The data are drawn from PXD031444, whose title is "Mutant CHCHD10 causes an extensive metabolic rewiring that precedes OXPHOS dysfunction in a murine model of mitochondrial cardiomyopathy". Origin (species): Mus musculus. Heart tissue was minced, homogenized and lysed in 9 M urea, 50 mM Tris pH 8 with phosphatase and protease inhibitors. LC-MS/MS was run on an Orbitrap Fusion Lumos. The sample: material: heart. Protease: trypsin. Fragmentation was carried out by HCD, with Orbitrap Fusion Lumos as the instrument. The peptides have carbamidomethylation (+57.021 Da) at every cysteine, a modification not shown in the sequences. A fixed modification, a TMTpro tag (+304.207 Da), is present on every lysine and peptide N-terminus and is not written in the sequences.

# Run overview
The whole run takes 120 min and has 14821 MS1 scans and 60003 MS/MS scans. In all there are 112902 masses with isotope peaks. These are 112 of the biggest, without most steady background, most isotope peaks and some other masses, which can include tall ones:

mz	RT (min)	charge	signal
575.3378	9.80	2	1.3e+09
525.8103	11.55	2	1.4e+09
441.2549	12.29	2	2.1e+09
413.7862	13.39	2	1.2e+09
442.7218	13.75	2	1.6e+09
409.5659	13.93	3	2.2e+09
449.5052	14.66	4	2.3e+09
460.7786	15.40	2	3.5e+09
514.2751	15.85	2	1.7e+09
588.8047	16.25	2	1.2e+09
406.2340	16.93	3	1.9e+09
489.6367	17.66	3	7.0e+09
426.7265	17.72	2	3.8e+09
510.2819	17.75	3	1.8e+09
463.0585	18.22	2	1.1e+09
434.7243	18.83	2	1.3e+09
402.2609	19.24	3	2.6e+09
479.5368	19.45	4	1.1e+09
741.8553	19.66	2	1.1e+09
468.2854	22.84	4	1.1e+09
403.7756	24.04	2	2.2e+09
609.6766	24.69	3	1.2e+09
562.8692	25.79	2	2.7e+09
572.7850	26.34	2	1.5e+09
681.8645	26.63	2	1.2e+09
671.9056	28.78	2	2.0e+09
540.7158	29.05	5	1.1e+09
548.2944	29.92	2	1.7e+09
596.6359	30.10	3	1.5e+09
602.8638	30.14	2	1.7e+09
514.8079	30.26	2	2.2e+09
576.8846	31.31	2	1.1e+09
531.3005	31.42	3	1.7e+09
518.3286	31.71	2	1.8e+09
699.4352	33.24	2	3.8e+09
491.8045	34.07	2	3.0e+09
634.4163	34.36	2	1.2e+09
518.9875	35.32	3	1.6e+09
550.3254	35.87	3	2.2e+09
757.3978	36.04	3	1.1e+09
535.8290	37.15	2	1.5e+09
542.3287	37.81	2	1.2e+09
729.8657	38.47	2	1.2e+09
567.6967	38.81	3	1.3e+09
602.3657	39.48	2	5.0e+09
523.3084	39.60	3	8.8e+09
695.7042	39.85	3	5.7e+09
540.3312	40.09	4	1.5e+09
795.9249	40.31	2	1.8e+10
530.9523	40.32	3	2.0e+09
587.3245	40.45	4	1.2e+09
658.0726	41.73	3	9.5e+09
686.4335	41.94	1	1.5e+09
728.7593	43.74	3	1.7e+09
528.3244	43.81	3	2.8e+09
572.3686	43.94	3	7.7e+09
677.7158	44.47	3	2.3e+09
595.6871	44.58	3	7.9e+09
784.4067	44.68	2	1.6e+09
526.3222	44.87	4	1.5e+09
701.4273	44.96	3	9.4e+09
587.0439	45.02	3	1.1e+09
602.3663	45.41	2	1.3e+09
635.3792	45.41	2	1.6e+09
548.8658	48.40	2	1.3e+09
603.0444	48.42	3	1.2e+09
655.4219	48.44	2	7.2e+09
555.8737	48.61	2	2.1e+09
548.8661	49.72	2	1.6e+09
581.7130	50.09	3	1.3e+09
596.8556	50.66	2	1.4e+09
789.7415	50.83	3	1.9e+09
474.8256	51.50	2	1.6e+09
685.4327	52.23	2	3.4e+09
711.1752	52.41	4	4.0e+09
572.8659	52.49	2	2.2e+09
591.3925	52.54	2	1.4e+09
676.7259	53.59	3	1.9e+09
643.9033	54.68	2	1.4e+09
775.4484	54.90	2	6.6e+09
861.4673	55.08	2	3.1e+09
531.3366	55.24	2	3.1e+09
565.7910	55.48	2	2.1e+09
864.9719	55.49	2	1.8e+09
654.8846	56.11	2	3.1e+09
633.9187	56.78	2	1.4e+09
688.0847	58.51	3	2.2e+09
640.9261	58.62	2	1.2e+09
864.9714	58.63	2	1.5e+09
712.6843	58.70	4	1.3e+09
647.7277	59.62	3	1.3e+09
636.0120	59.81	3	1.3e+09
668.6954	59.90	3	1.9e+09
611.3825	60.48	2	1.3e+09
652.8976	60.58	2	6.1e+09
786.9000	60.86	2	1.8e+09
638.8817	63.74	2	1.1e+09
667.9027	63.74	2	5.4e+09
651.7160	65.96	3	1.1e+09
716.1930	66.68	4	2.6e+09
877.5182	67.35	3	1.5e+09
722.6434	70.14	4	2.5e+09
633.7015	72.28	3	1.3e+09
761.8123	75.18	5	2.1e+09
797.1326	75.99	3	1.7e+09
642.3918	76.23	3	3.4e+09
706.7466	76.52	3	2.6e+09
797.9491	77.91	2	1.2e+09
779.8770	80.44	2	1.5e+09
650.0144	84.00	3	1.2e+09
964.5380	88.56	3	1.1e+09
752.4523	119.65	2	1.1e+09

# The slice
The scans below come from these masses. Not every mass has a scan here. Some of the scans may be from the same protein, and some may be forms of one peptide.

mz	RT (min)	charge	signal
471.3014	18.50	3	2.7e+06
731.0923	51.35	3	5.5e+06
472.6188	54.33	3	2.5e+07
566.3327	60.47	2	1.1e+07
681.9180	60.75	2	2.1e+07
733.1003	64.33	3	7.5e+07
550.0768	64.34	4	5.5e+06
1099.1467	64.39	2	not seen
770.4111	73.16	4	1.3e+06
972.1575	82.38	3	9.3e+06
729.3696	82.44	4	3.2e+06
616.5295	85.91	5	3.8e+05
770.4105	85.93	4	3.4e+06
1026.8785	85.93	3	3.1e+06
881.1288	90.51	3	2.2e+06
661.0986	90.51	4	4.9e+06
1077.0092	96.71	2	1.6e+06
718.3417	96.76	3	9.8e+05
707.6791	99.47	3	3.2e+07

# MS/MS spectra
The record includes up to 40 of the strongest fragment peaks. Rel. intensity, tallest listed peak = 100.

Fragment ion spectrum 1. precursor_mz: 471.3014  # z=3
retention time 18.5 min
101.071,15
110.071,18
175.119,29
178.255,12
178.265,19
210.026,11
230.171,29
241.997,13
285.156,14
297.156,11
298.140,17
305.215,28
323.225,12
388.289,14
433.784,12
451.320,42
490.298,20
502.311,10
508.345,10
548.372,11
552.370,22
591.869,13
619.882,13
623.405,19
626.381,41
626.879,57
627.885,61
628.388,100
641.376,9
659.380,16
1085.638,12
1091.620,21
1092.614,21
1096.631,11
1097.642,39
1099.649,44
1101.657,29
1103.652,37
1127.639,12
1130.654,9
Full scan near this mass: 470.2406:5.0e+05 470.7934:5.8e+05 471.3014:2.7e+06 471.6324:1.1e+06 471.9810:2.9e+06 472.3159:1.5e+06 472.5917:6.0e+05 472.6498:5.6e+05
Matched peaks: y(1) (451.320), y(2) (552.370), y(3) (623.405), b(3)-NH3 (659.380), immonium Q (101.071), whole tag (305.215)
Shortlist:
1. RQSLATK, probability 0.90
From: Unconventional myosin-Ic (Myo1c, Q9WTI7)

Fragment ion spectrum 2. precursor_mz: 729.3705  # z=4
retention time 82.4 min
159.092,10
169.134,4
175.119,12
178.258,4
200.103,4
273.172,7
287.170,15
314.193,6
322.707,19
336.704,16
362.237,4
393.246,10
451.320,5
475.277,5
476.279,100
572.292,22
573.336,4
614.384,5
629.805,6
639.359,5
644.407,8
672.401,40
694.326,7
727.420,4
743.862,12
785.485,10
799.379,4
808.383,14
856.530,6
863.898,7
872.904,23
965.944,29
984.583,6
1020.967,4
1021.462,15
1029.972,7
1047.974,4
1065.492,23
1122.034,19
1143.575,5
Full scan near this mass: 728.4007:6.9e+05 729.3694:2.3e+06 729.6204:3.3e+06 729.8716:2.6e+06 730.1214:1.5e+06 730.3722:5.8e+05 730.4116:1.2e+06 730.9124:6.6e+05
Matched peaks: y(1) (175.119), y(6) (727.420), y(10) (1143.575), y(10) 2+ (572.292), y(11) 2+ (629.805), y(12) 2+ (694.326), y(13) 2+ (743.862), y(14) 2+ (808.383), y(15) 2+ (872.904), y(16) 2+ (965.944), y(17) 2+ (1029.972), y(18) 2+ (1065.492), y(19) 2+ (1122.034), b(1) (362.237), b(2) (476.279), b(3) (573.336), b(4) (672.401), b(5) (785.485), b(6) (856.530), b(7) (984.583), y(5)-NH3 (639.359), y(14)-H2O 2+ (799.379), y(15)-H2O 2+ (863.898), y(17)-H2O 2+ (1020.967), y(17)-NH3 2+ (1021.462), a(4) (644.407), int. AQ (200.103), immonium W (159.092)
Shortlist:
1. GNPVIAQWEEVEDASEEAPLRDR, probability 0.99
From: a variant or close relative of Sarcalumenin (Srl, Q7TQ48)

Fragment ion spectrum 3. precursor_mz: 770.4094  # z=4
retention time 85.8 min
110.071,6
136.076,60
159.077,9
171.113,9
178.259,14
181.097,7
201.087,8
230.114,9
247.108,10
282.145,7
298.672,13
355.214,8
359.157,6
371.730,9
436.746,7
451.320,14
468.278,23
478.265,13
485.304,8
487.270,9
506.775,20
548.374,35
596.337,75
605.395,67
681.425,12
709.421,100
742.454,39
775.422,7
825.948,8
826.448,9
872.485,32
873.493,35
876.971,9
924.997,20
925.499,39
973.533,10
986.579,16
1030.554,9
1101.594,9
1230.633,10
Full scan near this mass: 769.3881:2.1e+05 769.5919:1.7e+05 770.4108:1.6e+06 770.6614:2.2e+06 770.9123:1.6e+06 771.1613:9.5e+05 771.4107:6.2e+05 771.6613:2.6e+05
Matched peaks: y(1) (451.320), y(2) (548.374), y(3) (605.395), y(4) (742.454), y(4) 2+ (371.730), y(5) (873.493), y(6) (986.579), y(11) 2+ (775.422), y(12) 2+ (825.948), y(14) 2+ (924.997), b(1) (468.278), b(2) (596.337), b(3) (709.421), b(4) (872.485), b(5) (973.533), b(6) (1030.554), b(7) (1101.594), b(8) (1230.633), a(3) (681.425), int. TG (159.077), int. AE (201.087), int. TGA (230.114), int. TGAE (359.157), immonium H (110.071), immonium Y (136.076), y(12) 2+ iso1 (826.448), y(14) 2+ iso1 (925.499)
Shortlist:
1. YQLYTGAEPTTSEFTVLMHGPK, probability 0.99
From: Sarcalumenin (Srl, Q7TQ48)

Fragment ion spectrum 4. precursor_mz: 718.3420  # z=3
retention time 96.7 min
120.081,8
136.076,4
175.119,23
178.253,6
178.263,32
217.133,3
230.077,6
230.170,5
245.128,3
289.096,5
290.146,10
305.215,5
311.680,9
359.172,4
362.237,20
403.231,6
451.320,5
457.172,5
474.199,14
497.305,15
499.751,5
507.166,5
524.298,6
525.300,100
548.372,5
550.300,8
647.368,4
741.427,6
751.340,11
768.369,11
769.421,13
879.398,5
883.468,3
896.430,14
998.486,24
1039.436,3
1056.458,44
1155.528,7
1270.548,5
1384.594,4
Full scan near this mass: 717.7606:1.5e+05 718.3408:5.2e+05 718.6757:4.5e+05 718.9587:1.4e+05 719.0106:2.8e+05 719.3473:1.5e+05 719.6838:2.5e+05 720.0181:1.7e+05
Matched peaks: y(1) (175.119), y(2) (290.146), y(3) (403.231), y(4) (550.300), y(5) (768.369), y(6) (896.430), y(7) (1056.458), y(8) (1155.528), y(9) (1270.548), y(10) (1384.594), b(1) (362.237), b(2) (525.300), b(4) (769.421), b(5) (883.468), b(6) (998.486), y(5)-NH3 (751.340), y(6)-NH3 (879.398), y(7)-NH3 (1039.436), a(2) (497.305), a(4) (741.427), int. PF-CO (217.133), int. ND (230.077), int. PF (245.128), int. CQ (289.096), int. PFN (359.172), int. PFND (474.199), int. CQW(diox) (507.166), immonium F (120.081), immonium Y (136.076), whole tag (305.215)
Shortlist:
1. GYPFNDVCQW(diox)FIDR, probability 0.90
From: Sarcalumenin (Srl, Q7TQ48)

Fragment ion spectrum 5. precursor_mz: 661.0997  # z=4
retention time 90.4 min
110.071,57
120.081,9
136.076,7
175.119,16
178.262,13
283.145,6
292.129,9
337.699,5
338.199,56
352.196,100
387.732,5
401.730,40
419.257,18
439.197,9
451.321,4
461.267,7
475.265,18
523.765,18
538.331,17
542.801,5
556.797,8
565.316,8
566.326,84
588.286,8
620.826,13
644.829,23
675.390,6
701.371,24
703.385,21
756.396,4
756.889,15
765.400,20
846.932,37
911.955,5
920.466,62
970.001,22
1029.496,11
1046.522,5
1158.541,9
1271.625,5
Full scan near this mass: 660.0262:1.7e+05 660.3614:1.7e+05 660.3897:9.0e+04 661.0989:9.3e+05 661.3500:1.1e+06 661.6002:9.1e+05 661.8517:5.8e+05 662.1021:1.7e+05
Matched peaks: y(1) (175.119), y(5) 2+ (337.699), y(9) (1046.522), y(9) 2+ (523.765), y(10) 2+ (588.286), y(11) 2+ (644.829), y(12) 2+ (701.371), y(13) 2+ (765.400), y(14) 2+ (846.932), y(15) 2+ (920.466), y(16) 2+ (970.001), b(1) (419.257), b(2) (566.326), b(3) (703.385), b(3) 2+ (352.196), b(4) 2+ (401.730), b(5) 2+ (475.265), b(6) 2+ (556.797), b(7) 2+ (620.826), y(9)-NH3 (1029.496), y(10)-NH3 (1158.541), y(11)-NH3 (1271.625), y(13)-H2O 2+ (756.396), y(13)-NH3 2+ (756.889), y(15)-NH3 2+ (911.955), a(2) (538.331), a(3) (675.390), int. YQ (292.129), int. FYQ (439.197), immonium H (110.071), immonium F (120.081), immonium Y (136.076)
Shortlist:
1. NFHVFYQLLEGGEEETLRR, probability 0.99
From: Unconventional myosin-Ic (Myo1c, Q9WTI7)

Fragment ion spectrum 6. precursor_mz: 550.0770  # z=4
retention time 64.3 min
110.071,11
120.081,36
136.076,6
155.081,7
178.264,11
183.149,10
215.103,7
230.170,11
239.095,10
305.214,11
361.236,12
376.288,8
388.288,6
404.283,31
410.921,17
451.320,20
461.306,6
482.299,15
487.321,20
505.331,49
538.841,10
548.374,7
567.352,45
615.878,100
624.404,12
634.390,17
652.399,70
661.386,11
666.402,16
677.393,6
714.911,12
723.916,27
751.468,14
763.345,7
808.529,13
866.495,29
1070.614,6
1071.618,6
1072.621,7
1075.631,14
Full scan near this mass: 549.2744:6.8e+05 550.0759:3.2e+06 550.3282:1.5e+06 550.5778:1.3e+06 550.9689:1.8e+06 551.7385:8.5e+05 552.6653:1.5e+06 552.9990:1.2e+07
Matched peaks: y(1) (451.320), y(3) 2+ (361.236), y(5) 2+ (482.299), y(6) 2+ (538.841), y(7) 2+ (567.352), y(8) 2+ (615.878), y(8) 3+ (410.921), y(9) 2+ (666.402), y(10) 2+ (723.916), b(1) (404.283), b(2) (505.331), b(3) (652.399), b(4) (751.468), b(5) (866.495), y(10)-H2O 2+ (714.911), b(2)-H2O (487.321), b(3)-H2O (634.390), a(1) (376.288), a(3) (624.404), int. PG (155.081), int. VD (215.103), immonium F (120.081), whole tag (305.214)
Shortlist:
1. VTFVDTPGIIENRK, probability 0.99
From: Sarcalumenin (Srl, Q7TQ48)

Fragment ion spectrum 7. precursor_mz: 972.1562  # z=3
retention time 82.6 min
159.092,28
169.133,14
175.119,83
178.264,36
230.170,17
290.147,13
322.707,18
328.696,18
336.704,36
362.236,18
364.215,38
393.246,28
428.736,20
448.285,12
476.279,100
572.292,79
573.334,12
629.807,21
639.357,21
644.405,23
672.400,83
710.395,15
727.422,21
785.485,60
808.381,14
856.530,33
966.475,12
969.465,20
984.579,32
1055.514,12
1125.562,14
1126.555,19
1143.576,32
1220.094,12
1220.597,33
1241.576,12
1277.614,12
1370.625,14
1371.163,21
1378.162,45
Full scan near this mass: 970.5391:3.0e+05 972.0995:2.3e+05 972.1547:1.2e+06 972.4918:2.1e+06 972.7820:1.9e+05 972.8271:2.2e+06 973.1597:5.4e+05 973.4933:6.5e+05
The same neutral mass as scan 2, at another charge and at about the same time. Shared peaks include scan 2's b(6), b(7), y(1), y(6), y(10), y(10) 2+, y(11) 2+ and y(14) 2+.
Matched peaks: y(1) (175.119), y(2) (290.147), y(5) 2+ (328.696), y(6) (727.422), y(6) 2+ (364.215), y(7) 2+ (428.736), y(10) (1143.576), y(10) 2+ (572.292), y(11) 2+ (629.807), y(14) 2+ (808.381), y(21) 2+ (1220.094), b(1) (362.236), b(2) (476.279), b(3) (573.334), b(4) (672.400), b(5) (785.485), b(6) (856.530), b(7) (984.579), y(5)-NH3 (639.357), y(6)-NH3 (710.395), y(9)-NH3 (1055.514), y(10)-H2O (1125.562), y(10)-NH3 (1126.555), y(11)-NH3 (1241.576), y(12)-NH3 (1370.625), a(2) (448.285), a(4) (644.405), p-NH3 3+ (966.475), immonium W (159.092), y(21) 2+ iso1 (1220.597)
Shortlist:
1. GNPVIAQWEEVEDASEEAPLRDR, probability 0.99
From: a variant or close relative of Sarcalumenin (Srl, Q7TQ48)

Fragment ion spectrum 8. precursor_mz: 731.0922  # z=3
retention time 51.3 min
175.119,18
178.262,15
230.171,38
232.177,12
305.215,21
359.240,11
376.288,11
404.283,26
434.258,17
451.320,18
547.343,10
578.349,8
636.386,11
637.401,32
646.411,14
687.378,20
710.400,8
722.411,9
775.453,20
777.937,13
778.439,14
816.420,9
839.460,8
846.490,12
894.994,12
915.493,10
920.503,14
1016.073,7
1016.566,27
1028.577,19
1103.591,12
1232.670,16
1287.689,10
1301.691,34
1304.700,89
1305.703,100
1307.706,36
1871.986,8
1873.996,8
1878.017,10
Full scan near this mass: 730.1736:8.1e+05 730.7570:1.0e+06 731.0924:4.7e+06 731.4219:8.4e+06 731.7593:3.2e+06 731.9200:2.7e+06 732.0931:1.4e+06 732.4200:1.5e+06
Matched peaks: y(1) (451.320), y(2) (637.401), y(4) (839.460), y(5) 2+ (636.386), b(1) (404.283), b(3) (578.349), b(6) (920.503), b(9) 2+ (777.937), a(1) (376.288), whole tag (305.215), b(9) 2+ iso1 (778.439)
Shortlist:
1. VSSINDKSDWK, probability 0.99
From: Unconventional myosin-Ic (Myo1c, Q9WTI7)
Likely co-fragmented peptide: ELVEAQELAR, 2+, precursor 731.42. Ions: y(1) (175.119), y(3) (359.240), b(2) (547.343), b(3) (646.411), y(6) (687.378), b(4) (775.453), y(7) (816.420), b(5) (846.490), y(8) (915.493), y(9) (1028.577), b(7) (1103.591)

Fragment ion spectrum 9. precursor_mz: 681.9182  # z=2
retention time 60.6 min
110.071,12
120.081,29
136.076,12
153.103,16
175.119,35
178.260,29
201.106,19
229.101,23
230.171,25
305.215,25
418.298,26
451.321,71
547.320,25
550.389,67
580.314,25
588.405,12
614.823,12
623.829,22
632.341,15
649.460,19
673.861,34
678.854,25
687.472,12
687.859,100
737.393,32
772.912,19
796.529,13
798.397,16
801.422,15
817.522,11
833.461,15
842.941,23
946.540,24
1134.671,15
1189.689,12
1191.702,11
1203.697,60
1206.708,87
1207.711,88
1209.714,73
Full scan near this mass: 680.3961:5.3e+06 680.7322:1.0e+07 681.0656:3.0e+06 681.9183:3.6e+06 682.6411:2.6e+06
Matched peaks: y(1) (175.119), y(5) (547.320), b(1) (418.298), b(3) (588.405), b(4) (687.472), whole tag (305.215)
Shortlist:
1. LLGVEGTTLR, probability 0.90
From: Unconventional myosin-Ic (Myo1c, Q9WTI7)

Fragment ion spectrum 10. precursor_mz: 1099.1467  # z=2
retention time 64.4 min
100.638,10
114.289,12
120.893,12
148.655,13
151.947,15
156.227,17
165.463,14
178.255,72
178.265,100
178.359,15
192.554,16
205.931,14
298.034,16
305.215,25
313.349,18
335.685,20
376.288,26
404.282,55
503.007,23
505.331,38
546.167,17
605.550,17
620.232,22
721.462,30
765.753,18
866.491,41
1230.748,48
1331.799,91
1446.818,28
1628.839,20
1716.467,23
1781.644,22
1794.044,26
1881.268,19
Same neutral mass as scan 6, at another charge and at about the same time. Recurring here: scan 6's b(1), b(2) and b(5).
Matched peaks: y(3) (721.462), y(8) (1230.748), y(9) (1331.799), y(10) (1446.818), b(1) (404.282), b(2) (505.331), b(5) (866.491), a(1) (376.288), whole tag (305.215)
Shortlist:
1. VTFVDTPGIIENRK, probability 0.90
From: Sarcalumenin (Srl, Q7TQ48)

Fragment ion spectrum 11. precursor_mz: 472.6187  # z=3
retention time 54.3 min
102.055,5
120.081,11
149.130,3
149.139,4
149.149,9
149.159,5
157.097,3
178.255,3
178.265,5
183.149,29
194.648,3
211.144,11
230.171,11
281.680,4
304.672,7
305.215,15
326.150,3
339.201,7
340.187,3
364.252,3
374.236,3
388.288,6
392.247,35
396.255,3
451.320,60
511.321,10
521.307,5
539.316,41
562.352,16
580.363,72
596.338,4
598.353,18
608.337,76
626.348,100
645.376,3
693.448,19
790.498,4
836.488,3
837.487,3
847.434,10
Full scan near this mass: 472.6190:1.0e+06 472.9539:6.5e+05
Matched peaks: y(1) (451.320), y(2) (580.363), y(3) (693.448), y(4) (790.498), b(1) (392.247), b(2) (539.316), b(3) (626.348), b(5) (836.488), y(2)-H2O (562.352), y(2)-H2O 2+ (281.680), b(2)-H2O (521.307), b(3)-H2O (608.337), a(1) (364.252), a(2) (511.321), a(3) (598.353), int. PL-CO (183.149), int. PL (211.144), int. PLE (340.187), immonium E (102.055), immonium F (120.081), whole tag (305.215), b(5) iso1 (837.487)
Shortlist:
1. SFSPLEK, probability 0.99
From: Sarcalumenin (Srl, Q7TQ48)

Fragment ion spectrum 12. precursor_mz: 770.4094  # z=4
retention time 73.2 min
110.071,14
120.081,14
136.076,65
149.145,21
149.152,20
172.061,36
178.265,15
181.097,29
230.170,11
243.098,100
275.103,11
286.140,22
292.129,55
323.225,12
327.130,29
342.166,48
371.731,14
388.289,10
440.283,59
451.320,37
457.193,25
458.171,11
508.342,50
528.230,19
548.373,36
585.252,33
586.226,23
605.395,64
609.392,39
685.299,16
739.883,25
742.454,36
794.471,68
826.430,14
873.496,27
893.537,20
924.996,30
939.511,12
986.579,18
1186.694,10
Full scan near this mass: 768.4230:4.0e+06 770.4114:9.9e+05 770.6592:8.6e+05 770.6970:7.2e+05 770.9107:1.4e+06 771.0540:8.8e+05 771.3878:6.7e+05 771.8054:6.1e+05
Same precursor as scan 3, but 13 min earlier. Shared peaks include scan 3's y(1), y(2), y(3), y(4), y(4) 2+, y(5), y(6) and y(14) 2+.
Matched peaks: y(1) (451.320), y(2) (548.373), y(3) (605.395), y(4) (742.454), y(4) 2+ (371.731), y(5) (873.496), y(6) (986.579), y(8) (1186.694), y(14) 2+ (924.996), a(1) (440.283), immonium H (110.071), immonium F (120.081), immonium Y (136.076)
Shortlist:
1. YQLYTGAEPTTSEFTVLMHGPK, probability 0.90
From: Sarcalumenin (Srl, Q7TQ48)

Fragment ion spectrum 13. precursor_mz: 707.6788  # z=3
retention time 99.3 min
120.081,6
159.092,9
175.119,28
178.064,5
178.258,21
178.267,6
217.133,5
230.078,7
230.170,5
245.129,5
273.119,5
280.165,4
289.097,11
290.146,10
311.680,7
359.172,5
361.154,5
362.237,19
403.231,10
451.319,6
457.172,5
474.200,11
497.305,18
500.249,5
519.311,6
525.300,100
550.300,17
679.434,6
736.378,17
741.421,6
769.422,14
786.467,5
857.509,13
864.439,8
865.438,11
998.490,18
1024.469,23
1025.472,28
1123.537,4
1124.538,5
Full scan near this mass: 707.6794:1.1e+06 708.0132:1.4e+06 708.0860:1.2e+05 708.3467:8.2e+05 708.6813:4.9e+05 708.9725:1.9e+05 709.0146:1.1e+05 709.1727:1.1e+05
Against scan 4, the neutral mass is about 31.99 Da lighter. Recurring here: that scan's b(1), b(2), b(4), b(6), y(1), y(2), y(3) and y(4). Shifted by that mass: scan 4's y(5) to 736.378, y(6) to 864.439, y(7) to 1024.469, y(8) to 1123.537.
Matched peaks: y(1) (175.119), y(2) (290.146), y(3) (403.231), y(4) (550.300), y(5) (736.378), y(6) (864.439), y(7) (1024.469), y(8) (1123.537), b(1) (362.237), b(2) (525.300), b(4) (769.422), b(6) (998.490), y(2)-NH3 (273.119), a(2) (497.305), int. PF-CO (217.133), int. ND (230.078), int. PF (245.129), int. CQ (289.097), int. PFN (359.172), int. PFND (474.200), immonium F (120.081), immonium W (159.092), y(7) iso1 (1025.472), y(8) iso1 (1124.538)
Shortlist:
1. GYPFNDVCQWFIDR, probability 0.99
From: Sarcalumenin (Srl, Q7TQ48)

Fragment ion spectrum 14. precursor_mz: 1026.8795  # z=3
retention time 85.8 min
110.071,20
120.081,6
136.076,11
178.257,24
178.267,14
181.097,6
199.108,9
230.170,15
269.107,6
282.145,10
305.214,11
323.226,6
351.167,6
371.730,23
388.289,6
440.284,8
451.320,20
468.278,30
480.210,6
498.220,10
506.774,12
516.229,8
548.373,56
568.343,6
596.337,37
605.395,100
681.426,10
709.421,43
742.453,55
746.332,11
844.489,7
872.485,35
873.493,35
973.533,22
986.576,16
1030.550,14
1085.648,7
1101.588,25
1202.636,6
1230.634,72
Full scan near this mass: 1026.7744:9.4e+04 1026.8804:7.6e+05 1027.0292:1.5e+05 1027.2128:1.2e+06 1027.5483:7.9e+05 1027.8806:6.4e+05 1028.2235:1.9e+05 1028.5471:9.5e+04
The same neutral mass as scan 3, in a different charge state and at about the same time. Recurring here: scan 3's b(8), y(1), y(2), y(3), y(4), y(4) 2+, y(5) and y(6).
Matched peaks: y(1) (451.320), y(2) (548.373), y(3) (605.395), y(4) (742.453), y(4) 2+ (371.730), y(5) (873.493), y(6) (986.576), y(7) (1085.648), b(1) (468.278), b(2) (596.337), b(3) (709.421), b(4) (872.485), b(5) (973.533), b(6) (1030.550), b(7) (1101.588), b(8) (1230.634), a(1) (440.284), a(2) (568.343), a(3) (681.426), a(4) (844.489), a(8) (1202.636), int. PT-H2O (181.097), int. PT (199.108), int. MH (269.107), int. PTTSE (516.229), immonium H (110.071), immonium F (120.081), immonium Y (136.076), whole tag (305.214)
Shortlist:
1. YQLYTGAEPTTSEFTVLMHGPK, probability 0.99
From: Sarcalumenin (Srl, Q7TQ48)

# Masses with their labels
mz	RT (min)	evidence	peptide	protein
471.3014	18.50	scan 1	RQSLATK	Myo1c
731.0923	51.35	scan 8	VSSINDKSDWK	Myo1c
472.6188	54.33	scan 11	SFSPLEK	Srl
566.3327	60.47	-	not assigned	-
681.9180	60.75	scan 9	LLGVEGTTLR	Myo1c
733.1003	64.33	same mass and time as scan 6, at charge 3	VTFVDTPGIIENRK	Srl
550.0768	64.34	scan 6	VTFVDTPGIIENRK	Srl
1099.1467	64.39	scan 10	VTFVDTPGIIENRK	Srl
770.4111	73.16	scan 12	YQLYTGAEPTTSEFTVLMHGPK	Srl
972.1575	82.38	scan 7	GNPVIAQWEEVEDASEEAPLRDR	a variant or close relative of Srl
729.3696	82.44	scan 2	GNPVIAQWEEVEDASEEAPLRDR	a variant or close relative of Srl
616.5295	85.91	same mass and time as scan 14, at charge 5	YQLYTGAEPTTSEFTVLMHGPK	Srl
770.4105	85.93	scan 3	YQLYTGAEPTTSEFTVLMHGPK	Srl
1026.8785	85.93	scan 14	YQLYTGAEPTTSEFTVLMHGPK	Srl
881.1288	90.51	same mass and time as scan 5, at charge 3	NFHVFYQLLEGGEEETLRR	Myo1c
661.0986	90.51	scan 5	NFHVFYQLLEGGEEETLRR	Myo1c
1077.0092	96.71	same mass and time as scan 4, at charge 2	GYPFNDVCQW(diox)FIDR	Srl
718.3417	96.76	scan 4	GYPFNDVCQW(diox)FIDR	Srl
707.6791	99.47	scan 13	GYPFNDVCQWFIDR	Srl

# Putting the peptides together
- Scans 1, 5, 8 and 9: 4 peptides of Unconventional myosin-Ic (Myo1c, Q9WTI7). These scans cover residues 236-254, 275-285, 341-350 and 734-740 of its 1063 residues.
- Scans 2, 3, 4, 6, 7, 10, 11, 12, 13 and 14: 5 peptides of Sarcalumenin (Srl, Q7TQ48) or of its close relatives.